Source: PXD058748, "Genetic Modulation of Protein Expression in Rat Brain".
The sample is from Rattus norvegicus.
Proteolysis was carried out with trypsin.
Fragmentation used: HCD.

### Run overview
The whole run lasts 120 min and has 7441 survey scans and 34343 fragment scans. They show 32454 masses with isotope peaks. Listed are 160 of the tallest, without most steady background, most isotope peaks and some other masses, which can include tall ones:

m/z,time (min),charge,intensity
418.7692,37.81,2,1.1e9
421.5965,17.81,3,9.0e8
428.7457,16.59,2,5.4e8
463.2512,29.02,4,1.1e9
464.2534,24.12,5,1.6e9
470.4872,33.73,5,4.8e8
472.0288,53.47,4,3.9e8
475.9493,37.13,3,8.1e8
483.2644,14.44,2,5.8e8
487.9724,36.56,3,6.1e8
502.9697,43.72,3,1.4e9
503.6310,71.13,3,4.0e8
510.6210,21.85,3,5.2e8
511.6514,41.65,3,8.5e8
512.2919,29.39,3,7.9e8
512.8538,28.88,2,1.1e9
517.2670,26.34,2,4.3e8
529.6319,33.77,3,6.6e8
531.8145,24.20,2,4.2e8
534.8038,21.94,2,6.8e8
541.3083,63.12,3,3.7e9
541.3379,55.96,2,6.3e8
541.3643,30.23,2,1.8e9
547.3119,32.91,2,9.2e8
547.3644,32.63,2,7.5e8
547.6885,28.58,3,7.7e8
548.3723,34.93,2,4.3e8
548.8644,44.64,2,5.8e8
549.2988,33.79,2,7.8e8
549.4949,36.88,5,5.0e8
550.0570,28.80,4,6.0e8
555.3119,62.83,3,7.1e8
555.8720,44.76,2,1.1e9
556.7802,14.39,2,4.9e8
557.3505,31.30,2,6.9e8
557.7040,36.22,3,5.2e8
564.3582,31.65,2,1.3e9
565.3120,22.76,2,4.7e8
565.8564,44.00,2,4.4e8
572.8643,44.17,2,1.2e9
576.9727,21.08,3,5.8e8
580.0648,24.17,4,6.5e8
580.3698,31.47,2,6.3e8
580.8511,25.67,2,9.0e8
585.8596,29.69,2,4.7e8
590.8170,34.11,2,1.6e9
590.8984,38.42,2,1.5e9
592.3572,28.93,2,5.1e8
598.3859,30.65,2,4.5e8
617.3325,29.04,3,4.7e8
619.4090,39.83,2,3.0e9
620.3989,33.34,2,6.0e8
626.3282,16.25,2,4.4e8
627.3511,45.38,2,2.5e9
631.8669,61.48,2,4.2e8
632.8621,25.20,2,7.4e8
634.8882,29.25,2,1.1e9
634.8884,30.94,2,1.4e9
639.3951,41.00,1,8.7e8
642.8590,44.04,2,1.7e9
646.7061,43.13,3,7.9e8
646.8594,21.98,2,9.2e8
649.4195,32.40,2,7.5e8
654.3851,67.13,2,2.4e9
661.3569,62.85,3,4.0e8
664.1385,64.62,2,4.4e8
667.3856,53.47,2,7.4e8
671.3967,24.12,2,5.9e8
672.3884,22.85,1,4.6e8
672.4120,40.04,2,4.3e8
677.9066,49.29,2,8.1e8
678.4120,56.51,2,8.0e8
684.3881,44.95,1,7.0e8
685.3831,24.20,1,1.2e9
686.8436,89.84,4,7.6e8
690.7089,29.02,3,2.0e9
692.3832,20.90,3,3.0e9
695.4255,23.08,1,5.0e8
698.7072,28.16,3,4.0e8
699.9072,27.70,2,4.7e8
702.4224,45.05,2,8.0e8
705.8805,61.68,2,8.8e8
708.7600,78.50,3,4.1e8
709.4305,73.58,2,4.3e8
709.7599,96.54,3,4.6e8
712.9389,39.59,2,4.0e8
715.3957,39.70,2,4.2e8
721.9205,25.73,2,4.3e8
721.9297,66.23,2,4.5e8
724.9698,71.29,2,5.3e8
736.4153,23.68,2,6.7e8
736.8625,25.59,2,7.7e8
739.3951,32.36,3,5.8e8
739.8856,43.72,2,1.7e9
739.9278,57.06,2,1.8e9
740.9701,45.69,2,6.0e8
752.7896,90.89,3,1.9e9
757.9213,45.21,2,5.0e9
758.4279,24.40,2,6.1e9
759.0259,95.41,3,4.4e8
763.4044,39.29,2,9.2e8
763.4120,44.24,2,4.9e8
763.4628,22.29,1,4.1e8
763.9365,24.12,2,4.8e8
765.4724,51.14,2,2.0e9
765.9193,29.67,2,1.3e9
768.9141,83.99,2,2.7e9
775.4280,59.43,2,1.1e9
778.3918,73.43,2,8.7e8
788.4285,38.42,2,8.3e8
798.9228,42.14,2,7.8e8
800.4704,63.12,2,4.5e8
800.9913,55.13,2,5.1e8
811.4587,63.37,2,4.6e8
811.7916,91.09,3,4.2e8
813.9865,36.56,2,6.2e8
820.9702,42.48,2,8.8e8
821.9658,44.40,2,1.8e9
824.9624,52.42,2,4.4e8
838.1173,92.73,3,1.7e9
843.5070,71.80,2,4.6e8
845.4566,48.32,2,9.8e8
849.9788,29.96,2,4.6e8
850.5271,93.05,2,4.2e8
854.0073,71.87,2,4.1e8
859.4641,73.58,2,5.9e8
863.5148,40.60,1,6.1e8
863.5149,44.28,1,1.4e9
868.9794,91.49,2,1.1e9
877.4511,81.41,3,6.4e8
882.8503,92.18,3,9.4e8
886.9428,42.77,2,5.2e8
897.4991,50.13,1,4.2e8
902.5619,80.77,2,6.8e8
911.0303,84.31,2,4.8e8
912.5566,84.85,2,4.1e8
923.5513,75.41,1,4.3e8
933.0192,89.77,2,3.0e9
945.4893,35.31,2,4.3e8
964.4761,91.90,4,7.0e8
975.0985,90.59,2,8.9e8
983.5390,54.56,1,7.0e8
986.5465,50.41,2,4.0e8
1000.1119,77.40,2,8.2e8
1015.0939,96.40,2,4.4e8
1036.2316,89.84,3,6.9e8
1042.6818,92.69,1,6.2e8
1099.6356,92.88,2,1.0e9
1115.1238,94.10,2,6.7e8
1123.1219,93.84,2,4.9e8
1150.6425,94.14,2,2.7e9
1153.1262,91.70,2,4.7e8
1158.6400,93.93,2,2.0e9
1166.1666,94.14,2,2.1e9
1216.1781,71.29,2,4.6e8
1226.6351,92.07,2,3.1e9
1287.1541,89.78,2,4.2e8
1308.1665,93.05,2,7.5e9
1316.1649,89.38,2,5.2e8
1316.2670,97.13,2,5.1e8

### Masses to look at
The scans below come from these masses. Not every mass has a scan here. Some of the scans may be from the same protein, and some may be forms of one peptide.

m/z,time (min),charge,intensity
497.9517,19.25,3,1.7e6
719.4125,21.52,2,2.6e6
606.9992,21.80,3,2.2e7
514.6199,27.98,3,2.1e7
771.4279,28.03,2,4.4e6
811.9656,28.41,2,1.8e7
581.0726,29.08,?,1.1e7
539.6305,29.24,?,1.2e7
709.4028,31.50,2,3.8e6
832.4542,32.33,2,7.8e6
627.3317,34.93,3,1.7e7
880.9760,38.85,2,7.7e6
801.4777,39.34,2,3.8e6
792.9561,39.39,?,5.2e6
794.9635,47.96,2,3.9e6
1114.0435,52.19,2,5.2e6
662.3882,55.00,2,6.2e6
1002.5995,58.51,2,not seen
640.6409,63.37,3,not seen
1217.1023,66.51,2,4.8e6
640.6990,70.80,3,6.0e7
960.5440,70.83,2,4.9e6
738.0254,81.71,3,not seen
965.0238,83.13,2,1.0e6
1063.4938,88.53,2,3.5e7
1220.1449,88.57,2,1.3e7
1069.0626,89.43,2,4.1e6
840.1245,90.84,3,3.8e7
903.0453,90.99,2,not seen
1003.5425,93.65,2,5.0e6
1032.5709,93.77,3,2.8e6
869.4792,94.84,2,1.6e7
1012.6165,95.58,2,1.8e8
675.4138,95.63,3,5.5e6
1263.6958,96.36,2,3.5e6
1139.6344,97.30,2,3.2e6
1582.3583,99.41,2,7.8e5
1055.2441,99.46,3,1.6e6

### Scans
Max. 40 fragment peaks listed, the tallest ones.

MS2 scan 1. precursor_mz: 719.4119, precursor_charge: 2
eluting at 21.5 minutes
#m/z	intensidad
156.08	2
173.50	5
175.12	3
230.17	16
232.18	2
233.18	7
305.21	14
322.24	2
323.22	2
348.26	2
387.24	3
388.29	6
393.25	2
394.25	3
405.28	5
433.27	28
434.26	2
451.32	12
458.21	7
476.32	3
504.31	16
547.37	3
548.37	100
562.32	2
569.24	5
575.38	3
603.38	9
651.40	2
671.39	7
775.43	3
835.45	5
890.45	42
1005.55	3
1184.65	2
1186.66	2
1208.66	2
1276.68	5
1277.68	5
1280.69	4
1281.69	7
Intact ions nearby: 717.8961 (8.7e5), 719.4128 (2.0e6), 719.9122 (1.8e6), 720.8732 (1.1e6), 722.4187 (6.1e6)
Fragment ions:
m/z 548.37: y2
m/z 890.45: b6
m/z 433.27: b1
m/z 504.31: b2
m/z 305.21: intact tag
m/z 451.32: y1
m/z 603.38: b3
m/z 405.28: a1
m/z 835.45: y5
m/z 1005.55: y7
m/z 775.43: b5
m/z 476.32: a2
m/z 575.38: a3
Likeliest peptide: (+304.21)-QAVDGDPK(+304.21)
Confidence: confident

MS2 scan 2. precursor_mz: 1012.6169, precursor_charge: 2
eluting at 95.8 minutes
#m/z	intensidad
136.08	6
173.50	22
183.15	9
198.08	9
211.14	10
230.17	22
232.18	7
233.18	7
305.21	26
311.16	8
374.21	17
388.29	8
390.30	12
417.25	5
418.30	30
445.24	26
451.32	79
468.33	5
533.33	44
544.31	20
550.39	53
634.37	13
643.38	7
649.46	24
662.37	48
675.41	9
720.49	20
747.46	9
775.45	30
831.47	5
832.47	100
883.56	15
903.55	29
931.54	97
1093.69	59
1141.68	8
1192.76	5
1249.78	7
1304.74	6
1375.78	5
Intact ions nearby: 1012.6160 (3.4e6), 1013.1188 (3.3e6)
Fragment ions:
m/z 832.47: b5
m/z 931.54: b6
m/z 451.32: y1
m/z 1093.69: y7
m/z 550.39: y2
m/z 662.37: b3
m/z 533.33: b2
m/z 775.45: b4
m/z 418.30: b1
m/z 903.55: a6
m/z 305.21: intact tag
m/z 445.24: internal PLYA
m/z 649.46: y3
m/z 720.49: y4
m/z 544.31: internal PLYAV
m/z 374.21: internal PLY
m/z 883.56: y5
m/z 634.37: a3
m/z 390.30: a1
m/z 211.14: internal PL
m/z 747.46: a4
m/z 183.15: internal PL-CO
m/z 1141.68: b8
m/z 1249.78: y9
m/z 643.38: internal PLYAVV
m/z 1304.74: b9
m/z 136.08: immonium Y
m/z 1375.78: b10
m/z 1192.76: y8
Likeliest peptide: (+304.21)-LDELGVPLYAVVK(+304.21)
Confidence: confident

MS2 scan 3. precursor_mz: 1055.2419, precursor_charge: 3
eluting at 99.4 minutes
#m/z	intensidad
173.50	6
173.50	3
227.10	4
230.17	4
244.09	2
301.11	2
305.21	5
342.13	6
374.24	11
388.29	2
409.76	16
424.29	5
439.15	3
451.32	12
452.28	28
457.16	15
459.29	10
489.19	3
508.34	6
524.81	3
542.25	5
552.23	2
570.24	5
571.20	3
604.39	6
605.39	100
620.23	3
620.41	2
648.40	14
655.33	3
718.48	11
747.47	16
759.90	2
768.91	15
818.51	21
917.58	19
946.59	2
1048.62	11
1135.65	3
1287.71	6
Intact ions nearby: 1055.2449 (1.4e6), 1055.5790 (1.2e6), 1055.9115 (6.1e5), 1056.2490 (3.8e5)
Fragment ions:
m/z 605.39: y3
m/z 452.28: b1
m/z 818.51: b5
m/z 917.58: b6
m/z 747.47: b4
m/z 457.16: internal PEDD
m/z 648.40: b3
m/z 451.32: y1
m/z 1048.62: b7
m/z 718.48: y4
m/z 342.13: internal PED
m/z 508.34: y2
m/z 1287.71: y9
m/z 305.21: intact tag
m/z 570.24: internal PEDDL
m/z 424.29: a1
m/z 227.10: internal PE
m/z 1135.65: b8
m/z 301.11: internal GNE
m/z 620.41: a3
m/z 946.59: y6
m/z 244.09: internal NE
Likeliest peptide: (+304.21)-FPVVAVMSTGNELLNPEDDLLPGK(+304.21)
Confidence: confident

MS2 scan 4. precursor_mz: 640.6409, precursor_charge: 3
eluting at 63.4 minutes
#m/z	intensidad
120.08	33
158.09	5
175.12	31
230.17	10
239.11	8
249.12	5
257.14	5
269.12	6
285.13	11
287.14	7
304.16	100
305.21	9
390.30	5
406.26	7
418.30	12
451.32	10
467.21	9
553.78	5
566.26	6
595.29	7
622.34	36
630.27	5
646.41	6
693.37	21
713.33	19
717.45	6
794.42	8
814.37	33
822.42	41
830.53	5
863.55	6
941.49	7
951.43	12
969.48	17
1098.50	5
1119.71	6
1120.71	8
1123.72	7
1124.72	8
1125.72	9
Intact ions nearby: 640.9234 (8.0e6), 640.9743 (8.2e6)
Fragment ions:
m/z 304.16: y2
m/z 822.42: b5
m/z 622.34: b3
m/z 120.08: immonium F
m/z 814.37: y6
m/z 175.12: y1
m/z 693.37: b4
m/z 713.33: y5
m/z 969.48: b6
m/z 951.43: y7
m/z 285.13: internal FH
m/z 305.21: intact tag
m/z 467.21: y7-H2O^2+
m/z 239.11: internal HT
m/z 794.42: a5
m/z 406.26: b1
m/z 941.49: a6
m/z 287.14: y2-NH3
m/z 595.29: b8-H2O^2+
m/z 566.26: y4
m/z 1098.50: y8
m/z 249.12: internal TF
m/z 553.78: b7^2+
m/z 257.14: internal FH-CO
m/z 158.09: y1-NH3
Likeliest peptide: (+304.21)-TTDAEFHTFFDER
Confidence: confident

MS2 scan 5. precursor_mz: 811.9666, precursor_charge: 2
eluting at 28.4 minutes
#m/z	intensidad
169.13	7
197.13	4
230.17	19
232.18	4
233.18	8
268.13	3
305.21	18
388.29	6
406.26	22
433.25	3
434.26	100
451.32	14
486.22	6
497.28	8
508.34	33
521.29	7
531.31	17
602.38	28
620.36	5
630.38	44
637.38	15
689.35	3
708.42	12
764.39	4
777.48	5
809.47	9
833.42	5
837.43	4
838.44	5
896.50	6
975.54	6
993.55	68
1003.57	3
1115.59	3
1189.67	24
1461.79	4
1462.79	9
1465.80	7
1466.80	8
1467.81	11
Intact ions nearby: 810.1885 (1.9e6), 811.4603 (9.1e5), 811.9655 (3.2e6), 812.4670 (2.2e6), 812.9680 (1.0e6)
Fragment ions:
m/z 434.26: b1
m/z 993.55: y7
m/z 630.38: b3
m/z 508.34: y2
m/z 602.38: a3
m/z 1189.67: y9
m/z 406.26: a1
m/z 305.21: intact tag
m/z 531.31: b2
m/z 637.38: y3
m/z 451.32: y1
m/z 708.42: y4
m/z 809.47: y5
m/z 497.28: y7^2+
m/z 169.13: internal PV-CO
m/z 896.50: y6
m/z 975.54: y7-H2O
m/z 486.22: internal PSTAE
m/z 620.36: y3-NH3
m/z 197.13: internal PV
m/z 1115.59: b8
Likeliest peptide: (+304.21)-EPVPSTAEGK(+304.21)
Confidence: confident

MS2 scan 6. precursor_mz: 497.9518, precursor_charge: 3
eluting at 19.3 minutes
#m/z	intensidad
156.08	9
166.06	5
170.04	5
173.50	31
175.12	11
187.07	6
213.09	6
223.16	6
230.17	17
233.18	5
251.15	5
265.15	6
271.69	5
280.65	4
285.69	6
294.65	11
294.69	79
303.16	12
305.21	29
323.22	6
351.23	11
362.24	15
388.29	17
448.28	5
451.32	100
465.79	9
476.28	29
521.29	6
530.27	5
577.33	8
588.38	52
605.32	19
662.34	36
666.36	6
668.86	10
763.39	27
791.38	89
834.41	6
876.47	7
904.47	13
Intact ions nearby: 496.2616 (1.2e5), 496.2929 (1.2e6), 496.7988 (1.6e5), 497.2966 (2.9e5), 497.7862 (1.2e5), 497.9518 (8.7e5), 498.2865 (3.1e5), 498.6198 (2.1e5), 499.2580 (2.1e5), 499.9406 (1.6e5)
Fragment ions:
m/z 451.32: y1
m/z 791.38: b5
m/z 294.69: y2^2+
m/z 588.38: y2
m/z 662.34: b4
m/z 305.21: intact tag
m/z 476.28: b2
m/z 763.39: a5
m/z 605.32: b3
m/z 362.24: b1
m/z 904.47: b6
m/z 351.23: y3^2+
m/z 577.33: a3
m/z 876.47: a6
m/z 223.16: internal IH-CO
m/z 187.07: internal EG
m/z 448.28: a2
m/z 251.15: internal IH
Likeliest peptide: (+304.21)-GNEGEIHK(+304.21)
Confidence: confident

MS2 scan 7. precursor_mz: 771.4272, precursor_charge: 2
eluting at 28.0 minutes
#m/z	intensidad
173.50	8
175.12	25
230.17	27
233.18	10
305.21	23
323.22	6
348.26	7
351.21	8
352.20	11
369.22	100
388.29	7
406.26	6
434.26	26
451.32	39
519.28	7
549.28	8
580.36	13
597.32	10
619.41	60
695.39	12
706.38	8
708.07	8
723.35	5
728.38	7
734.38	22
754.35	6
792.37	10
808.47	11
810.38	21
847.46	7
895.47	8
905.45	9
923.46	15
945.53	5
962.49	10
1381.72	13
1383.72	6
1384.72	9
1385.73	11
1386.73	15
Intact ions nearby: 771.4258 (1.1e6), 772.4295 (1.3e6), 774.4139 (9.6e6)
Fragment ions:
m/z 451.32: y1
m/z 434.26: b1
m/z 305.21: intact tag
m/z 734.38: b3
m/z 580.36: y2
m/z 695.39: y3
m/z 808.47: y4
m/z 597.32: b2
m/z 962.49: b5
m/z 706.38: a3
m/z 847.46: b4
m/z 406.26: a1
m/z 945.53: y5
Likeliest peptide: (+304.21)-EYHIDEK(+304.21)
Confidence: confident

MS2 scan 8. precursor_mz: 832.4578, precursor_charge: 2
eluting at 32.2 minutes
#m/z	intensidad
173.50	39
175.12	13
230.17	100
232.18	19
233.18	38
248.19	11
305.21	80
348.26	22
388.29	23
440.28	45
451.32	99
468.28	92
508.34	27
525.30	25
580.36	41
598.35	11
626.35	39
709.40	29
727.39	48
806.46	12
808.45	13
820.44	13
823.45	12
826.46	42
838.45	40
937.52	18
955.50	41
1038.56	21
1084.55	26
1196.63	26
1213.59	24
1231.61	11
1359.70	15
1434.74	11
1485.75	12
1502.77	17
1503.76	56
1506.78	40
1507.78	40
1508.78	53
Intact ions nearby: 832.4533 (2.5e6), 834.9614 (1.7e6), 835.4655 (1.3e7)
Fragment ions:
m/z 451.32: y1
m/z 468.28: b1
m/z 305.21: intact tag
m/z 727.39: b4
m/z 440.28: a1
m/z 826.46: b5
m/z 955.50: b6
m/z 580.36: y2
m/z 838.45: y4
m/z 626.35: b3
m/z 709.40: y3
m/z 1196.63: y8
m/z 1084.55: b7
m/z 525.30: b2
m/z 1213.59: b8
m/z 1038.56: y6
m/z 937.52: y5
m/z 808.45: b5-H2O
m/z 820.44: y4-H2O
m/z 823.45: precursor-H2O^2+
m/z 598.35: a3
Likeliest peptide: (+304.21)-YGTTVEEEK(+304.21)
Confidence: confident

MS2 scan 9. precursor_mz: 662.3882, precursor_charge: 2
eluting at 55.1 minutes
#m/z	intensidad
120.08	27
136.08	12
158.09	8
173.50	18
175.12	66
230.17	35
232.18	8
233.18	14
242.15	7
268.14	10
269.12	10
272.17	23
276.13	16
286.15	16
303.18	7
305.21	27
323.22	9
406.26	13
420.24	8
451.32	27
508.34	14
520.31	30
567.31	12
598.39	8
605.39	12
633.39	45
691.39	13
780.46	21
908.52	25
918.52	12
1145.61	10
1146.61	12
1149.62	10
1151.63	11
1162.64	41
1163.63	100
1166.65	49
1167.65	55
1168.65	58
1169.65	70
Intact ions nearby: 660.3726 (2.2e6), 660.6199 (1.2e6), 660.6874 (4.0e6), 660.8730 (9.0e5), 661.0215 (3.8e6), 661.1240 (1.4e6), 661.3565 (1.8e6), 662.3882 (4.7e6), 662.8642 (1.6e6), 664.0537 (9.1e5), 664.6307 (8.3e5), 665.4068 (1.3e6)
Fragment ions:
m/z 175.12: y1
m/z 633.39: b3
m/z 520.31: b2
m/z 120.08: immonium F
m/z 305.21: intact tag
m/z 908.52: b5
m/z 780.46: b4
m/z 286.15: y2-NH3
m/z 691.39: y5
m/z 406.26: b1
m/z 918.52: y7
m/z 605.39: a3
m/z 158.09: y1-NH3
m/z 303.18: y2
Likeliest peptide: (+304.21)-TNIFQIQR
Confidence: confident

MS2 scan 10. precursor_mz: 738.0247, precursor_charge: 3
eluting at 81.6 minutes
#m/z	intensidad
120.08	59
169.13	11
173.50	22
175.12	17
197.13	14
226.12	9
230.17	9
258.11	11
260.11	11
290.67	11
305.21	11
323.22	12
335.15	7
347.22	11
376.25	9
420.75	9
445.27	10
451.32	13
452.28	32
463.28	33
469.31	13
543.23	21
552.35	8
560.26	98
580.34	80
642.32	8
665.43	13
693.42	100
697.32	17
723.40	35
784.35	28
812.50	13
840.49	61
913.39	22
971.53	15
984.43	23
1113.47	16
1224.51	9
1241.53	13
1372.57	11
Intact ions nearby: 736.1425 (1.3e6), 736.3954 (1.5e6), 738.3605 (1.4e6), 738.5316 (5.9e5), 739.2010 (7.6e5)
Fragment ions:
m/z 693.42: b3
m/z 560.26: y4
m/z 580.34: b2
m/z 840.49: b4
m/z 120.08: immonium F
m/z 452.28: b1
m/z 784.35: y6
m/z 984.43: y8
m/z 913.39: y7
m/z 543.23: y4-NH3
m/z 697.32: y5
m/z 175.12: y1
m/z 1113.47: y9
m/z 971.53: b5
m/z 1241.53: y10
m/z 812.50: a4
m/z 665.43: a3
m/z 260.11: internal MQ
m/z 305.21: intact tag
m/z 1372.57: y11
m/z 258.11: internal QE
m/z 226.12: internal PQ
m/z 1224.51: y10-NH3
m/z 552.35: a2
m/z 335.15: y2
Likeliest peptide: (+304.21)-FQLFMQEAESHPQC(+57.02)R
Confidence: confident

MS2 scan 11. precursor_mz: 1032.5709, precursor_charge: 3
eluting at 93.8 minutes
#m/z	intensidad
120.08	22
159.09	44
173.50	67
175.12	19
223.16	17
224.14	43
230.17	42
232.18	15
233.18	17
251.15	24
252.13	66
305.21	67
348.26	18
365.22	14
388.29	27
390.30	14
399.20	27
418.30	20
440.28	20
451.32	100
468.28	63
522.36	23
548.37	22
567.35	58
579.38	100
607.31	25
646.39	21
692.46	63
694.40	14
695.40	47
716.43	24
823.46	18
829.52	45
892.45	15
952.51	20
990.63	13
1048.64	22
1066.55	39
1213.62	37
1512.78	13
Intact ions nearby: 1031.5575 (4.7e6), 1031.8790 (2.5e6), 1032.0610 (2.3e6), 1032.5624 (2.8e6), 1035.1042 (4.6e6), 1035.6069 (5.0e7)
Fragment ions:
m/z 451.32: y1
m/z 579.38: y3
m/z 305.21: intact tag
m/z 468.28: b1
m/z 692.46: y4
m/z 567.35: b2
m/z 695.40: b3
m/z 829.52: y5
m/z 159.09: immonium W
m/z 1066.55: b6
m/z 1213.62: b7
m/z 251.15: internal IH
m/z 522.36: y2
m/z 120.08: immonium F
m/z 952.51: b5
m/z 440.28: a1
m/z 823.46: b4
m/z 223.16: internal IH-CO
m/z 1512.78: b9
Likeliest peptide: (+304.21)-YVQQENFWIGPSSEALIHLGAK(+304.21)
Confidence: probable

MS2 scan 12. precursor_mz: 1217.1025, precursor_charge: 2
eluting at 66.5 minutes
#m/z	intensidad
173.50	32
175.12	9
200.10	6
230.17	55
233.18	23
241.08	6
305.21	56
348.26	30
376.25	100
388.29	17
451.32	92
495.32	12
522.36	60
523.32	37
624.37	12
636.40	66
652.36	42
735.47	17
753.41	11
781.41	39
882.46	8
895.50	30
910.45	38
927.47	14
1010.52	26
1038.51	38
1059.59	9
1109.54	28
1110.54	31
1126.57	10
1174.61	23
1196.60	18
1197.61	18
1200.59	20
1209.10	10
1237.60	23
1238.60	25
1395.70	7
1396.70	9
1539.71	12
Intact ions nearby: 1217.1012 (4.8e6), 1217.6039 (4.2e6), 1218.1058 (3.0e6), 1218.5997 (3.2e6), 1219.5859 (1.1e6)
Fragment ions:
m/z 376.25: b1
m/z 451.32: y1
m/z 636.40: y3
m/z 522.36: y2
m/z 305.21: intact tag
m/z 652.36: b3
m/z 781.41: b4
m/z 910.45: b5
m/z 1038.51: b6
m/z 523.32: b2
m/z 1110.54: b7 isotope
m/z 348.26: a1
m/z 895.50: y5
m/z 1109.54: b7
m/z 1010.52: y6
m/z 1238.60: b8 isotope
m/z 1237.60: b8
m/z 1197.61: y7 isotope
m/z 1196.60: y7
m/z 735.47: y4
m/z 624.37: a3
m/z 495.32: a2
m/z 753.41: a4
m/z 1396.70: y9 isotope
m/z 882.46: a5
m/z 1395.70: y9
m/z 200.10: internal QA
Likeliest peptide: (+304.21)-AFEEEQAQWDC(+57.02)VNAK(+304.21)
Confidence: confident

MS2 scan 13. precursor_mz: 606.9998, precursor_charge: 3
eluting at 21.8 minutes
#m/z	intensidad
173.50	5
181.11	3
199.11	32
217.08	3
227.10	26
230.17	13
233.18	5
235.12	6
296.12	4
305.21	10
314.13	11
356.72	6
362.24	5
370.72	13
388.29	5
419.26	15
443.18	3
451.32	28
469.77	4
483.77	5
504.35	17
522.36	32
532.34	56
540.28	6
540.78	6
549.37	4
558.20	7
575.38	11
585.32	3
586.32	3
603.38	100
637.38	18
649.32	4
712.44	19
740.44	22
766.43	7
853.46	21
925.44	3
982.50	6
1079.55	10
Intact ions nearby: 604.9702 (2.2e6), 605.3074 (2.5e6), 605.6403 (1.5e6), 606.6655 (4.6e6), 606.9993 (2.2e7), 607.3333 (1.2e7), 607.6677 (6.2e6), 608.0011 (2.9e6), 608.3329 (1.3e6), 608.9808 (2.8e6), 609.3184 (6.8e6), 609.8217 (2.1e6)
Fragment ions:
m/z 603.38: b4
m/z 532.34: b3
m/z 522.36: y2
m/z 199.11: internal PE-CO
m/z 451.32: y1
m/z 227.10: internal PE
m/z 740.44: b5
m/z 853.46: y5
m/z 712.44: a5
m/z 637.38: y3
m/z 504.35: a3
m/z 419.26: b2
m/z 370.72: b5^2+
m/z 314.13: internal PES
m/z 575.38: a4
m/z 1079.55: y7
m/z 305.21: intact tag
m/z 558.20: internal PESED
m/z 766.43: y4
m/z 540.78: y7^2+ isotope
m/z 540.28: y7^2+
m/z 982.50: y6
m/z 235.12: internal HP
m/z 483.77: b7^2+
m/z 362.24: b1
m/z 296.12: internal PES-H2O
m/z 649.32: b10^2+
m/z 443.18: internal PESE
m/z 217.08: internal ES
Likeliest peptide: (+304.21)-GGLAHPESEDAK(+304.21)
Confidence: confident

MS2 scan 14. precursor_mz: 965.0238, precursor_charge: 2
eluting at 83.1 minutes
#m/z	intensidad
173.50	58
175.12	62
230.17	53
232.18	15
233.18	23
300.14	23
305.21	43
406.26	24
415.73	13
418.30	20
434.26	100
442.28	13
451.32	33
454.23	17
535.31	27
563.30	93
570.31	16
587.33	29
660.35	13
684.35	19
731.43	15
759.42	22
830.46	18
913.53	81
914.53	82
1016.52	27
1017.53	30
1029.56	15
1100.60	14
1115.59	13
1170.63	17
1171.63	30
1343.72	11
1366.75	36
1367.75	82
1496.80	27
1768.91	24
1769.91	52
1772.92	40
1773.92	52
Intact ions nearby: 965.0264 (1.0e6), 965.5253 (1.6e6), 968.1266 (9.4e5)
Fragment ions:
m/z 434.26: b1
m/z 563.30: b2
m/z 914.53: y8 isotope
m/z 913.53: y8
m/z 175.12: y1
m/z 305.21: intact tag
m/z 1366.75: y13
m/z 1017.53: b7 isotope
m/z 587.33: y5
m/z 1016.52: b7
m/z 535.31: a2
m/z 406.26: a1
m/z 300.14: internal PMA
m/z 759.42: b4
m/z 684.35: y6-NH3
m/z 830.46: b5
m/z 1170.63: y11
m/z 454.23: internal PVAAD
m/z 570.31: y5-NH3
m/z 731.43: a4
m/z 1115.59: b8
m/z 660.35: b3
Likeliest peptide: (+304.21)-EEPVAADVINPMALR
Confidence: confident

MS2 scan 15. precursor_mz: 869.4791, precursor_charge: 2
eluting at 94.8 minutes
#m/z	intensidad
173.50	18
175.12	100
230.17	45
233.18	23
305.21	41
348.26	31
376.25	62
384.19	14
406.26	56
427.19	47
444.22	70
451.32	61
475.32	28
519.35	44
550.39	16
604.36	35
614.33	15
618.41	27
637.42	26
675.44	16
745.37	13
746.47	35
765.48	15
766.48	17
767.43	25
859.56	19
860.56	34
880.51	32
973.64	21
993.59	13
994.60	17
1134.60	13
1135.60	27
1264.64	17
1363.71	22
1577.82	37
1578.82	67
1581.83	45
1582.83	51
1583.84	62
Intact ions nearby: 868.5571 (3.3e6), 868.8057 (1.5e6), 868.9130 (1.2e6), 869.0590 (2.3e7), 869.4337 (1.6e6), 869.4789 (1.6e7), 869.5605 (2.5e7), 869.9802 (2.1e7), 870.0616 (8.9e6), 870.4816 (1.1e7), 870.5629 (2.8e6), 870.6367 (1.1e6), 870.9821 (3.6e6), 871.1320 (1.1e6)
Fragment ions:
m/z 175.12: y1
m/z 444.22: y4
m/z 376.25: b1
m/z 427.19: y4-NH3
m/z 305.21: intact tag
m/z 604.36: b3
m/z 880.51: b5
m/z 348.26: a1
m/z 475.32: b2
m/z 767.43: b4
m/z 614.33: y6
m/z 745.37: y7
m/z 1134.60: y10
m/z 993.59: b6
Likeliest peptide: (+304.21)-AVEYLLMGIPGDR
Confidence: confident
Probable co-eluting peptide: (+304.21)-TIVGALIQSVK(+304.21), charge 2, m/z 869.06; its peaks: y1 451.32, b2 519.35, y2 550.39, b3 618.41, y3 637.42, b4 675.44, b5 746.47, y4 765.48, b6 859.56

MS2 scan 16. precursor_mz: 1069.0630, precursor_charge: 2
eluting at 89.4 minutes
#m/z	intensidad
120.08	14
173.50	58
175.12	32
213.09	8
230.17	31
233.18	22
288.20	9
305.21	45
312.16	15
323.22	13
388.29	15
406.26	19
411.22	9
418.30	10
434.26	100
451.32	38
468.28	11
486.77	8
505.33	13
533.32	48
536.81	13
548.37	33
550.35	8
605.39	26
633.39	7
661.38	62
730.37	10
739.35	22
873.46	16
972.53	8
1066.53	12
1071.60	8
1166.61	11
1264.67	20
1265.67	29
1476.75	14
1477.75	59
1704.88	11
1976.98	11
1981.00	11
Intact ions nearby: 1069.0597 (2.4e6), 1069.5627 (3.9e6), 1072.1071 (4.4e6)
Fragment ions:
m/z 434.26: b1
m/z 661.38: b3
m/z 533.32: b2
m/z 305.21: intact tag
m/z 175.12: y1
m/z 1265.67: y10 isotope
m/z 739.35: y5
m/z 1264.67: y10
m/z 406.26: a1
m/z 873.46: b5
m/z 312.16: internal PDV
m/z 1476.75: y12
m/z 505.33: a2
m/z 1066.53: y8
m/z 730.37: y12-NH3^2+
m/z 411.22: internal PDVV
m/z 213.09: internal PD
m/z 1071.60: b7
m/z 972.53: b6
m/z 633.39: a3
Likeliest peptide: (+304.21)-EVQPDVVVVELC(+57.02)QYR
Confidence: confident

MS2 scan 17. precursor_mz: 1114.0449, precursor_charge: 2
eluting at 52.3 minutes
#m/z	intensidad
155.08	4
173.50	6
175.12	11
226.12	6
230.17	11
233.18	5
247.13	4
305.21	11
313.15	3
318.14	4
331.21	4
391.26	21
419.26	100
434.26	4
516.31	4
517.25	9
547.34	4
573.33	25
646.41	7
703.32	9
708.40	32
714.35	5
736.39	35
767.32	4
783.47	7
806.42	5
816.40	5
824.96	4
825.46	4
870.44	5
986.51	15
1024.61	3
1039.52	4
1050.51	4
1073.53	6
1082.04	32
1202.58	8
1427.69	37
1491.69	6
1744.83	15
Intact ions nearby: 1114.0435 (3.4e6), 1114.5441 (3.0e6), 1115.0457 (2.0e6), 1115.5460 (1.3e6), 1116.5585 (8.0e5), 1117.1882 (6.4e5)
Fragment ions:
m/z 419.26: b1
m/z 1427.69: y13-CH4SO
m/z 736.39: b4
m/z 1082.04: precursor-CH4SO^2+
m/z 708.40: a4
m/z 573.33: b3
m/z 391.26: a1
m/z 1744.83: y16-CH4SO
m/z 986.51: y9-CH4SO
m/z 305.21: intact tag
m/z 175.12: y1
m/z 703.32: y6-CH4SO
m/z 517.25: y4-CH4SO
m/z 1202.58: y11-CH4SO
m/z 1491.69: y13
m/z 226.12: internal PQ
m/z 816.40: y7-CH4SO
m/z 767.32: y6
m/z 318.14: internal PGY
m/z 155.08: internal PG
m/z 1050.51: y9
m/z 516.31: b2
m/z 313.15: internal PQS
Likeliest peptide: (+304.21)-NPGYPQSEGLLGEC(+57.02)M(+15.99)VR
Confidence: probable

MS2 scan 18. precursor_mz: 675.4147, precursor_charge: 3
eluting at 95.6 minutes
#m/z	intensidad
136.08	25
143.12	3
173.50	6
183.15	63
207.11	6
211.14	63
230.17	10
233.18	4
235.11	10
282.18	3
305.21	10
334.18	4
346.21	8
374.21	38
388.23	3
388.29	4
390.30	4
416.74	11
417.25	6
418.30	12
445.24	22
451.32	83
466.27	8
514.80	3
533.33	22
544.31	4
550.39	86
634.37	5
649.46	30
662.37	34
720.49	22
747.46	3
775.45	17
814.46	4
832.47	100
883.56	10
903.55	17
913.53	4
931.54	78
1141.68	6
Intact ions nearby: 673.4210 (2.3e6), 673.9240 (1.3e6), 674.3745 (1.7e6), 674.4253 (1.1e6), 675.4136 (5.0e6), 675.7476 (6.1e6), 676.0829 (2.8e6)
The same neutral mass as scan 2, in a different charge state and at about the same time. Recurring here: scan 2's b5, b6, b8, y1, y2, y3, y4 and y5.
Fragment ions:
m/z 832.47: b5
m/z 550.39: y2
m/z 451.32: y1
m/z 931.54: b6
m/z 211.14: internal PL
m/z 183.15: internal PL-CO
m/z 374.21: internal PLY
m/z 662.37: b3
m/z 649.46: y3
m/z 136.08: immonium Y
m/z 445.24: internal PLYA
m/z 533.33: b2
m/z 720.49: y4
m/z 903.55: a6
m/z 775.45: b4
m/z 418.30: b1
m/z 305.21: intact tag
m/z 883.56: y5
m/z 235.11: internal YA
m/z 207.11: internal YA-CO
m/z 1141.68: b8
m/z 634.37: a3
m/z 544.31: internal PLYAV
m/z 814.46: b5-H2O
m/z 390.30: a1
m/z 913.53: b6-H2O
m/z 334.18: internal YAV
m/z 747.46: a4
Likeliest peptide: (+304.21)-LDELGVPLYAVVK(+304.21)
Confidence: confident

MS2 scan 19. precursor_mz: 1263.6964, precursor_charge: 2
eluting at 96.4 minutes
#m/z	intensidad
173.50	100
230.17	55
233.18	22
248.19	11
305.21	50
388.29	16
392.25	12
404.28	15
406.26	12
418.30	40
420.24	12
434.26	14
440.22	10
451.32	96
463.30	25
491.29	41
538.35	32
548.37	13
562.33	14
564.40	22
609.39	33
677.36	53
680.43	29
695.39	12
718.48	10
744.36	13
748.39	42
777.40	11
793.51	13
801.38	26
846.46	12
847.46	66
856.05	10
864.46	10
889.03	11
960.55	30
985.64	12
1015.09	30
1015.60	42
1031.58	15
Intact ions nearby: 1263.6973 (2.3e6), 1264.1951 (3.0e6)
Fragment ions:
m/z 451.32: y1
m/z 847.46: b5
m/z 677.36: b3
m/z 305.21: intact tag
m/z 748.39: b4
m/z 491.29: b1
m/z 609.39: y3
m/z 538.35: y2
m/z 960.55: b6
m/z 680.43: y4
m/z 463.30: a1
m/z 1031.58: b7
m/z 562.33: b2
m/z 793.51: y5
Likeliest peptide: (+304.21)-WADAVIAAGGDGTMLLAASK(+304.21)
Confidence: confident

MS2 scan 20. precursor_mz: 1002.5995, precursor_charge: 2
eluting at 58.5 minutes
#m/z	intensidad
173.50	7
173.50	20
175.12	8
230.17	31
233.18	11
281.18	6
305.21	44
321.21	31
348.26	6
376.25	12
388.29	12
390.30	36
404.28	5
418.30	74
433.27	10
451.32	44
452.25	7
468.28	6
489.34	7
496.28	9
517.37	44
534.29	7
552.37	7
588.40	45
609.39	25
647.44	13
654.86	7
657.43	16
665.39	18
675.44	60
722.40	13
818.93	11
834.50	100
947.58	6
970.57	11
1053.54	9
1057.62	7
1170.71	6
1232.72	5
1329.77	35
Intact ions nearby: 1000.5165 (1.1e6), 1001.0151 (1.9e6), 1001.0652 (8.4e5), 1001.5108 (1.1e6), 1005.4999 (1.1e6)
Fragment ions:
m/z 834.50: y5
m/z 418.30: b1
m/z 675.44: b4
m/z 588.40: b3
m/z 451.32: y1
m/z 305.21: intact tag
m/z 517.37: b2
m/z 390.30: a1
m/z 1329.77: y10
m/z 609.39: y3
m/z 665.39: y10^2+
m/z 657.43: b4-H2O
m/z 647.44: a4
m/z 496.28: internal PPSTL
m/z 552.37: y2
m/z 1057.62: b8
m/z 1170.71: b9
m/z 947.58: y6
m/z 1232.72: y9
Likeliest peptide: (+304.21)-IVASPPSTLPQGTK(+304.21)
Confidence: confident

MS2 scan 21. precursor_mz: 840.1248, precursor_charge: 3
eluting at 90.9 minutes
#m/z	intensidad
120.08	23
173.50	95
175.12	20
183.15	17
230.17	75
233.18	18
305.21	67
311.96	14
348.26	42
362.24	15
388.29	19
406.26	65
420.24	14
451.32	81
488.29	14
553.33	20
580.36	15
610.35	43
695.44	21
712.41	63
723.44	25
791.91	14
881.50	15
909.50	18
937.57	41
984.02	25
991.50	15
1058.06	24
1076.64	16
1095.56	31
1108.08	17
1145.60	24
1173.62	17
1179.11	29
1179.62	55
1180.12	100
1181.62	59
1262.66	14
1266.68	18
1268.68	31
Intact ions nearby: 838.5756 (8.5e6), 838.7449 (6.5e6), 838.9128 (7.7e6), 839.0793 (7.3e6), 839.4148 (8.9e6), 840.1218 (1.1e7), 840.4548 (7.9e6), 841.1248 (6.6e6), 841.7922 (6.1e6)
Fragment ions:
m/z 451.32: y1
m/z 305.21: intact tag
m/z 406.26: b1
m/z 712.41: y9^2+
m/z 610.35: b3
m/z 937.57: y5
m/z 1095.56: b8
m/z 723.44: b4
m/z 120.08: immonium F
m/z 695.44: a4
m/z 553.33: b2
m/z 909.50: b6
m/z 1076.64: y6-NH3
m/z 580.36: y2
m/z 881.50: a6
Likeliest peptide: (+304.21)-TFGLGEADC(+57.02)GLRPLFEK(+304.21)
Confidence: confident

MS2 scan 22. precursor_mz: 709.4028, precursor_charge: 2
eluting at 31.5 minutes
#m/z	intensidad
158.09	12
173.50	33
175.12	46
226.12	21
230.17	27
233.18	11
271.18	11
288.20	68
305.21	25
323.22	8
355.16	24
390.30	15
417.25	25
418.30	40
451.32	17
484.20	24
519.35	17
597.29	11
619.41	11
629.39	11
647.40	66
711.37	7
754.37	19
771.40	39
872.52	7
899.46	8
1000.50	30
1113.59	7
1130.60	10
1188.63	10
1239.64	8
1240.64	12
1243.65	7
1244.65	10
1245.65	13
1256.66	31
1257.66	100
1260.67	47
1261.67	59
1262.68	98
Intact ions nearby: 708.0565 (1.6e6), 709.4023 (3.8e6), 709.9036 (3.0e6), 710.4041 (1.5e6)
Fragment ions:
m/z 288.20: y2
m/z 647.40: b3
m/z 175.12: y1
m/z 418.30: b1
m/z 771.40: y6
m/z 1000.50: y8
m/z 305.21: intact tag
m/z 417.25: y3
m/z 355.16: internal PQE
m/z 484.20: internal PQEE
m/z 226.12: internal QP
m/z 754.37: y6-NH3
m/z 519.35: b2
m/z 390.30: a1
m/z 158.09: y1-NH3
m/z 629.39: b3-H2O
m/z 597.29: internal PQEEI
m/z 271.18: y2-NH3
m/z 619.41: a3
m/z 1130.60: b7
m/z 899.46: y7
m/z 872.52: b5
Likeliest peptide: (+304.21)-LTQPQEEIR
Confidence: confident

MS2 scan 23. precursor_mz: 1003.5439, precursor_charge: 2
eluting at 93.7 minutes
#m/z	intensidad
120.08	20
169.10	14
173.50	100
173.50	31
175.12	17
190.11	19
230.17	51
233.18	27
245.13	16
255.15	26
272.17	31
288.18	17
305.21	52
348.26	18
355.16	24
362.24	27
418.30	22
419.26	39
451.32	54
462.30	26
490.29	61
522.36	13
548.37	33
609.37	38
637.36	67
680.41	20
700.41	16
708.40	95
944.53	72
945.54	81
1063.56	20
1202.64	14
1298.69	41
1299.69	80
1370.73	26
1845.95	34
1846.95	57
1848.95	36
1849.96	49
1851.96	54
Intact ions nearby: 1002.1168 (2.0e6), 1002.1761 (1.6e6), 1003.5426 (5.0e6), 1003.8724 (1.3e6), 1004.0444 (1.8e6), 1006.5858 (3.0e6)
Fragment ions:
m/z 708.40: b5
m/z 945.54: y8 isotope
m/z 944.53: y8
m/z 637.36: b4
m/z 490.29: b3
m/z 305.21: intact tag
m/z 1298.69: y12
m/z 419.26: b2
m/z 609.37: a4
m/z 272.17: y2
m/z 362.24: b1
m/z 255.15: y2-NH3
m/z 462.30: a3
m/z 355.16: internal PGAE
m/z 120.08: immonium F
m/z 680.41: a5
m/z 175.12: y1
m/z 700.41: y6
Likeliest peptide: (+304.21)-GGAFAPGAEPFPALFPR
Confidence: confident

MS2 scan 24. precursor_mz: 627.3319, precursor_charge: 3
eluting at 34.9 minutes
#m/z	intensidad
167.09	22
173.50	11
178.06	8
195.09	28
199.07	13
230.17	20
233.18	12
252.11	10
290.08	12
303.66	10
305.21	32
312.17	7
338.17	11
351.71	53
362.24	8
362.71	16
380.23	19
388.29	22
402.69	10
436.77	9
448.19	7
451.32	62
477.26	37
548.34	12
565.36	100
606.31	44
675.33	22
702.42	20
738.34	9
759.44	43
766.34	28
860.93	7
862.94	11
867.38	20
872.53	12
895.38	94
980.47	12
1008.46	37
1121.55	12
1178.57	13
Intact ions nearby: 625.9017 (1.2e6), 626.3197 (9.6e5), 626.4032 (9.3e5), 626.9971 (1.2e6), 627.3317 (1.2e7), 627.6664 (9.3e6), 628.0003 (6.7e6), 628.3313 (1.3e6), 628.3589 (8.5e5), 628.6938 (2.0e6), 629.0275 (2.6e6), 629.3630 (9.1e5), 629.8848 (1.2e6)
Fragment ions:
m/z 565.36: y2
m/z 895.38: b5
m/z 451.32: y1
m/z 351.71: y3^2+
m/z 606.31: b3
m/z 759.44: y4
m/z 477.26: b2
m/z 1008.46: b6
m/z 305.21: intact tag
m/z 766.34: b4
m/z 195.09: internal GH
m/z 167.09: internal GH-CO
m/z 702.42: y3
m/z 867.38: a5
m/z 380.23: y4^2+
m/z 1178.57: b8
m/z 290.08: internal EC(+57.02)
m/z 548.34: y2-NH3
m/z 872.53: y5
m/z 980.47: a6
m/z 1121.55: b7
m/z 252.11: internal HN
m/z 738.34: a4
m/z 436.77: y5^2+
m/z 362.24: b1
Likeliest peptide: (+304.21)-GDEC(+57.02)ELLGHNK(+304.21)
Confidence: confident

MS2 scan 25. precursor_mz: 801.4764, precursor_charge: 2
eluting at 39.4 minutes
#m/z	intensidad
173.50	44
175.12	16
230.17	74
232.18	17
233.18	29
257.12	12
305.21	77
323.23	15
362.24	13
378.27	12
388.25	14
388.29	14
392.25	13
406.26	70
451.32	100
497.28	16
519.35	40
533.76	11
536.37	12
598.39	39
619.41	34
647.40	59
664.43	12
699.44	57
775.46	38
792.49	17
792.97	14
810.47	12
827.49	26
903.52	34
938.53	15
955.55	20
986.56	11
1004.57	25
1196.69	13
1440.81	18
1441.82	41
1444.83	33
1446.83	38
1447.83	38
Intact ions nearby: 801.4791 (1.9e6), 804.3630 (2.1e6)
Fragment ions:
m/z 451.32: y1
m/z 305.21: intact tag
m/z 406.26: b1
m/z 647.40: b3
m/z 699.44: y3
m/z 519.35: b2
m/z 598.39: y2
m/z 775.46: b4
m/z 619.41: a3
m/z 903.52: b5
m/z 827.49: y4
m/z 1004.57: b6
m/z 955.55: y5
m/z 938.53: y5-NH3
m/z 792.97: precursor-NH3^2+
m/z 1196.69: y7
m/z 257.12: internal QQ
m/z 810.47: y4-NH3
m/z 378.27: a1
m/z 986.56: b6-H2O
Likeliest peptide: (+304.21)-TLQQQTFK(+304.21)
Confidence: confident

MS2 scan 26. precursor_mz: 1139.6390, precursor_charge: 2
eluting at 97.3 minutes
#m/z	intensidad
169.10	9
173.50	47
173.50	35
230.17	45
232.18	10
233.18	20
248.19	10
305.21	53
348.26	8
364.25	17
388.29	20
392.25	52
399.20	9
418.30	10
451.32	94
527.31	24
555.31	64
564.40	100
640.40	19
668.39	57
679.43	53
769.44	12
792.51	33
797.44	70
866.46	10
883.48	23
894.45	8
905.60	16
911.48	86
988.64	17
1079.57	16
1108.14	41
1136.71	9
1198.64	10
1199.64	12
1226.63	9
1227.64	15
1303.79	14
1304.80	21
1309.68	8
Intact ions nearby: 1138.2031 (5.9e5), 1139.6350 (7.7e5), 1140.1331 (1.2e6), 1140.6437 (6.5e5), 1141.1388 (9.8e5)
Fragment ions:
m/z 564.40: y2
m/z 451.32: y1
m/z 911.48: b5
m/z 797.44: b4
m/z 555.31: b2
m/z 668.39: b3
m/z 305.21: intact tag
m/z 679.43: y3
m/z 392.25: b1
m/z 792.51: y4
m/z 527.31: a2
m/z 883.48: a5
m/z 1304.80: y9-CH4SO isotope
m/z 640.40: a3
m/z 988.64: y6-CH4SO
m/z 364.25: a1
m/z 905.60: y5
m/z 1079.57: b7
m/z 1303.79: y9-CH4SO
m/z 1199.64: a8 isotope
m/z 769.44: a4
m/z 1198.64: a8
m/z 1226.63: b8
m/z 169.10: internal PA
m/z 894.45: b5-NH3
m/z 1309.68: b9-CH4SO
Likeliest peptide: (+304.21)-SYLENPAFM(+15.99)LLDLK(+304.21)
Confidence: confident

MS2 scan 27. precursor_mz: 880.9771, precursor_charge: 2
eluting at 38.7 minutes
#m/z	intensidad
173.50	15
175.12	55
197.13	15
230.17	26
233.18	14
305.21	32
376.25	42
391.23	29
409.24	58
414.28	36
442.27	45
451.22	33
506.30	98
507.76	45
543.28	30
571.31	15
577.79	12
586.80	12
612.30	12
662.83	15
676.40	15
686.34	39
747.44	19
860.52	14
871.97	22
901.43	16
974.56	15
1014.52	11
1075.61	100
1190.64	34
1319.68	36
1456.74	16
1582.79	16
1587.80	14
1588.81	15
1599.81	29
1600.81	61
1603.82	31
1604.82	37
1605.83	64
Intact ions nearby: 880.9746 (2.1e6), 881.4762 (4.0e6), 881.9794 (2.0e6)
Fragment ions:
m/z 1075.61: y10
m/z 175.12: y1
m/z 442.27: b1
m/z 507.76: b6^2+
m/z 686.34: b3
m/z 1319.68: y12
m/z 414.28: a1
m/z 1190.64: y11
m/z 305.21: intact tag
m/z 543.28: b7^2+
m/z 871.97: precursor-H2O^2+
m/z 747.44: y7
m/z 901.43: b5
m/z 974.56: y9
m/z 571.31: b2
m/z 676.40: y6
m/z 860.52: y8
m/z 586.80: b8^2+
m/z 577.79: b8-H2O^2+
m/z 1014.52: b6
Likeliest peptide: (+304.21)-HEDTNLASSTLLR
Confidence: likely
Alternatives: (+304.21)-HEDTNLASSTILR (unlikely)
Mass alone cannot separate the I and L versions.

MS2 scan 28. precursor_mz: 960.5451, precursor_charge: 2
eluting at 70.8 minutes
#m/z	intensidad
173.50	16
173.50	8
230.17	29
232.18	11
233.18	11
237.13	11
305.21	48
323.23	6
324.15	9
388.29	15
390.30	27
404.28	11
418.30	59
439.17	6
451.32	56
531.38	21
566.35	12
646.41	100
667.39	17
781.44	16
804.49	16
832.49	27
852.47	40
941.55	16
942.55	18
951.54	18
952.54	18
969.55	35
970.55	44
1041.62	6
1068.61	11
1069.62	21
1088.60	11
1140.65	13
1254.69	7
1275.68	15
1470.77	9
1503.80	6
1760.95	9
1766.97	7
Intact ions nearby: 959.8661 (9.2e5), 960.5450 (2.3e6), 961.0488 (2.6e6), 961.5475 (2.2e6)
Fragment ions:
m/z 646.41: b3
m/z 418.30: b1
m/z 451.32: y1
m/z 305.21: intact tag
m/z 852.47: y5
m/z 969.55: b5
m/z 390.30: a1
m/z 832.49: b4
m/z 531.38: b2
m/z 952.54: y6 isotope
m/z 951.54: y6
m/z 942.55: a5 isotope
m/z 667.39: y3
m/z 781.44: y4
m/z 804.49: a4
m/z 941.55: a5
m/z 566.35: y2
m/z 1088.60: y7
m/z 237.13: internal HV
m/z 1068.61: b6
m/z 324.15: internal WH
m/z 439.17: internal DWH
Likeliest peptide: (+304.21)-ILDWHVANTDK(+304.21)
Confidence: confident

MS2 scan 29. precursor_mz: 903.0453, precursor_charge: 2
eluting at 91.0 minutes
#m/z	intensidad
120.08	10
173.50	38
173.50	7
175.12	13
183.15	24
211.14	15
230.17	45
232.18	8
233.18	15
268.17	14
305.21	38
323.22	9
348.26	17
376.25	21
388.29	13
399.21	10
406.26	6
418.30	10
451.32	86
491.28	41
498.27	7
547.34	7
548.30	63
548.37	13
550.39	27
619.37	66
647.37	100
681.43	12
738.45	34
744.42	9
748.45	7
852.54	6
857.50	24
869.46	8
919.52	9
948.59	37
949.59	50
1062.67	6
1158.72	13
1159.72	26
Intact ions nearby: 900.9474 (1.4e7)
Fragment ions:
m/z 647.37: b4
m/z 451.32: y1
m/z 619.37: a4
m/z 548.30: b3
m/z 491.28: b2
m/z 305.21: intact tag
m/z 948.59: y6
m/z 738.45: y4
m/z 550.39: y2
m/z 857.50: b6
m/z 183.15: internal PL-CO
m/z 376.25: b1
m/z 348.26: a1
m/z 211.14: internal PL
m/z 268.17: internal PIG
m/z 1158.72: y8
m/z 681.43: y3
m/z 399.21: internal PIGM
m/z 744.42: b5
m/z 498.27: internal PIGMV
Likeliest peptide: (+304.21)-ADGVPLPIGMVK(+304.21)
Confidence: confident

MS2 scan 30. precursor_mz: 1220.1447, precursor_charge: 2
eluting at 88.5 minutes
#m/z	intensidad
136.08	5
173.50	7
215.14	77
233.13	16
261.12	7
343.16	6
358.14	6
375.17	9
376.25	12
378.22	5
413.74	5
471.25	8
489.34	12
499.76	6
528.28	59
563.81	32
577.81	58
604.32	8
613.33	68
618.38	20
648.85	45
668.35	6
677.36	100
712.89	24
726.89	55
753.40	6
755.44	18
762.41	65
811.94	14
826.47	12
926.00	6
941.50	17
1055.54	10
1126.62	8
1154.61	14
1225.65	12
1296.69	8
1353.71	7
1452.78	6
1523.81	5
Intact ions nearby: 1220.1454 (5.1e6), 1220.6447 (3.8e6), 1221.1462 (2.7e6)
Fragment ions:
m/z 677.36: b12^2+
m/z 215.14: y2
m/z 762.41: b14^2+
m/z 726.89: b13^2+
m/z 648.85: b11^2+
m/z 618.38: b3
m/z 755.44: b4
m/z 941.50: b6
m/z 233.13: internal PY-CO
m/z 1154.61: b9
m/z 811.94: b15^2+
m/z 376.25: b1
m/z 1225.65: b10
m/z 826.47: b5
m/z 489.34: b2
m/z 1055.54: b8
m/z 375.17: internal NPY
m/z 1126.62: a9
m/z 1296.69: b11
m/z 261.12: internal PY
m/z 1353.71: b12
m/z 926.00: b17^2+
m/z 1452.78: b13
m/z 343.16: internal LDN
m/z 753.40: b14-H2O^2+
m/z 668.35: b12-H2O^2+
m/z 1523.81: b14
m/z 136.08: immonium Y
Likeliest peptide: (+304.21)-AIEHADGGVAAGVAVLDNPYPV
Confidence: confident

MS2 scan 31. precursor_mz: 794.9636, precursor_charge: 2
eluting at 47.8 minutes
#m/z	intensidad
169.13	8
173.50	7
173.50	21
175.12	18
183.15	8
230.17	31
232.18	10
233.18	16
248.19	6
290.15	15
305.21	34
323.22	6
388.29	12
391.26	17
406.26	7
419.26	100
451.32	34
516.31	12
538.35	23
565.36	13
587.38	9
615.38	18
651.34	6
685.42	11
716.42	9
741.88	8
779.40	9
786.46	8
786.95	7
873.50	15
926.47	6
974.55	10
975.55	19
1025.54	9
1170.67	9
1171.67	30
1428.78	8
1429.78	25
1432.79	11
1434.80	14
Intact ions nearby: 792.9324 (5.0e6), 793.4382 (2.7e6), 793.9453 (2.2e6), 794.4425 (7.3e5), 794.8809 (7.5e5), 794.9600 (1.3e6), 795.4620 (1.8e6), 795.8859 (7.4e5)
Fragment ions:
m/z 419.26: b1
m/z 305.21: intact tag
m/z 451.32: y1
m/z 538.35: y2
m/z 615.38: b3
m/z 391.26: a1
m/z 873.50: y5
m/z 516.31: b2
m/z 685.42: y3
m/z 974.55: y6
m/z 587.38: a3
m/z 1170.67: y8
m/z 716.42: b4
m/z 786.46: y4
Likeliest peptide: (+304.21)-NPVTSTFSK(+304.21)
Confidence: confident

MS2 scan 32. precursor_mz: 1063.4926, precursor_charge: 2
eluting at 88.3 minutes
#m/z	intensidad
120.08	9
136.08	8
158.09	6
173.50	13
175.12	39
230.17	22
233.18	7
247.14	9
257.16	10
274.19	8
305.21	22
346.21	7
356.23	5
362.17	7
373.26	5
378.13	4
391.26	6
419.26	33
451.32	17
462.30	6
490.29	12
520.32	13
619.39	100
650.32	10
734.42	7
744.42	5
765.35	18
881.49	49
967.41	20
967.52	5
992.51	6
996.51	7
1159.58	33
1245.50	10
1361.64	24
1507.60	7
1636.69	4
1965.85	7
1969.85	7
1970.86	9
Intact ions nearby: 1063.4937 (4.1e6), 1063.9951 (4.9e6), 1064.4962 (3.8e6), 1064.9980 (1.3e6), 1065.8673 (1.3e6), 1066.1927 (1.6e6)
Fragment ions:
m/z 619.39: y5
m/z 881.49: y7
m/z 175.12: y1
m/z 419.26: b1
m/z 1159.58: y9
m/z 1361.64: y11
m/z 305.21: intact tag
m/z 967.41: b6
m/z 765.35: b4
m/z 520.32: y4
m/z 490.29: b2
m/z 257.16: y2-NH3
m/z 650.32: b3
m/z 1245.50: b8
m/z 120.08: immonium F
m/z 247.14: internal VF
m/z 274.19: y2
m/z 136.08: immonium Y
m/z 734.42: y6
m/z 1507.60: b10
m/z 996.51: y8
m/z 346.21: internal VFV
m/z 362.17: internal FDV
m/z 158.09: y1-NH3
m/z 391.26: a1
m/z 462.30: a2
m/z 356.23: y3-NH3
m/z 373.26: y3
m/z 378.13: internal DFD
m/z 1636.69: y13
Likeliest peptide: (+304.21)-NAC(+57.02)DSDYDFDVFVVR
Confidence: confident

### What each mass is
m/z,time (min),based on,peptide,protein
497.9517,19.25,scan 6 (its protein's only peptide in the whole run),(+304.21)-GNEGEIHK(+304.21),Rnd2 (rests on one peptide)
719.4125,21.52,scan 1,(+304.21)-QAVDGDPK(+304.21),Icam1
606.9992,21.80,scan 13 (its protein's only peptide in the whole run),(+304.21)-GGLAHPESEDAK(+304.21),Mia3 (rests on one peptide)
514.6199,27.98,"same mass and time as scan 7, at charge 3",(+304.21)-EYHIDEK(+304.21),a variant or close relative of Rad23b
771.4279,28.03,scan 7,(+304.21)-EYHIDEK(+304.21),a variant or close relative of Rad23b
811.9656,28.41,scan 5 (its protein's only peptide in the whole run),(+304.21)-EPVPSTAEGK(+304.21),Cavin2 (rests on one peptide)
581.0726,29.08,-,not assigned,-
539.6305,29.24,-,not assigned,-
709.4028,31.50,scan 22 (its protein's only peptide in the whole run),(+304.21)-LTQPQEEIR,Elfn1 (rests on one peptide)
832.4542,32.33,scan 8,(+304.21)-YGTTVEEEK(+304.21),Tenm1
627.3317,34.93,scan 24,(+304.21)-GDEC(+57.02)ELLGHNK(+304.21),Tufm
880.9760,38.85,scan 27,(+304.21)-HEDTNLASSTLLR (I or L uncertain),Arrb1 (or a close relative)
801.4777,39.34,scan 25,(+304.21)-TLQQQTFK(+304.21),Rad23b
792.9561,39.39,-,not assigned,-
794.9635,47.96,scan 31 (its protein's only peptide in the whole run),(+304.21)-NPVTSTFSK(+304.21),Prkaa1 (rests on one peptide)
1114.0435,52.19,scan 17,(+304.21)-NPGYPQSEGLLGEC(+57.02)M(+15.99)VR,Sh3gl1
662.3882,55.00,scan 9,(+304.21)-TNIFQIQR,Huwe1
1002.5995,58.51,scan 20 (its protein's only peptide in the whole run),(+304.21)-IVASPPSTLPQGTK(+304.21),Cttnbp2 (rests on one peptide)
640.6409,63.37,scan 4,(+304.21)-TTDAEFHTFFDER,F2
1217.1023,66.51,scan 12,(+304.21)-AFEEEQAQWDC(+57.02)VNAK(+304.21),Cpne7
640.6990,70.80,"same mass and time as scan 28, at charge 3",(+304.21)-ILDWHVANTDK(+304.21),Taldo1
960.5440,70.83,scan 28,(+304.21)-ILDWHVANTDK(+304.21),Taldo1
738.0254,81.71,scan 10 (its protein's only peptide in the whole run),(+304.21)-FQLFMQEAESHPQC(+57.02)R,Arhgef11 (rests on one peptide)
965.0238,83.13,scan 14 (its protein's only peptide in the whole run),(+304.21)-EEPVAADVINPMALR,Sart1 (rests on one peptide)
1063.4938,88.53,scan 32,(+304.21)-NAC(+57.02)DSDYDFDVFVVR,Ndufv1
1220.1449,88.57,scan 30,(+304.21)-AIEHADGGVAAGVAVLDNPYPV,Gss
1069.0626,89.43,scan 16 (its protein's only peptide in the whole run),(+304.21)-EVQPDVVVVELC(+57.02)QYR,Trabd (rests on one peptide)
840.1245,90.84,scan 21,(+304.21)-TFGLGEADC(+57.02)GLRPLFEK(+304.21),F2
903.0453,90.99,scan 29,(+304.21)-ADGVPLPIGMVK(+304.21),Icam1
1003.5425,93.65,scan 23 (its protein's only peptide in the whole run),(+304.21)-GGAFAPGAEPFPALFPR,Bcl11b (rests on one peptide)
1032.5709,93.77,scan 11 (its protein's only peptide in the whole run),(+304.21)-YVQQENFWIGPSSEALIHLGAK(+304.21),Rhbdf1 (rests on one peptide)
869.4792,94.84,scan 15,(+304.21)-AVEYLLMGIPGDR,Rad23b
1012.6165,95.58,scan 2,(+304.21)-LDELGVPLYAVVK(+304.21),Prxl2a
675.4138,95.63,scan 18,(+304.21)-LDELGVPLYAVVK(+304.21),Prxl2a
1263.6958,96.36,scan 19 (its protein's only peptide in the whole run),(+304.21)-WADAVIAAGGDGTMLLAASK(+304.21),Nadk2 (rests on one peptide)
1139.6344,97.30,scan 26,(+304.21)-SYLENPAFM(+15.99)LLDLK(+304.21),Dbt
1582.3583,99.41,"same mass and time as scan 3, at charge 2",(+304.21)-FPVVAVMSTGNELLNPEDDLLPGK(+304.21),Gphn
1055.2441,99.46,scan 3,(+304.21)-FPVVAVMSTGNELLNPEDDLLPGK(+304.21),Gphn

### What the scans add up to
- Scans 1 and 29: 2 peptides of Intercellular adhesion molecule 1 (Icam1, Q00238). These scans cover residues 160-167 and 446-457 of its 545 residues.
- Scans 4 and 21: 2 peptides of Prothrombin (F2, P18292). These scans cover residues 311-340 of its 617 residues.
- Scans 7, 15 and 25: 3 peptides of UV excision repair protein RAD23 homolog B (Rad23b, Q4KMA2) or of its close relatives.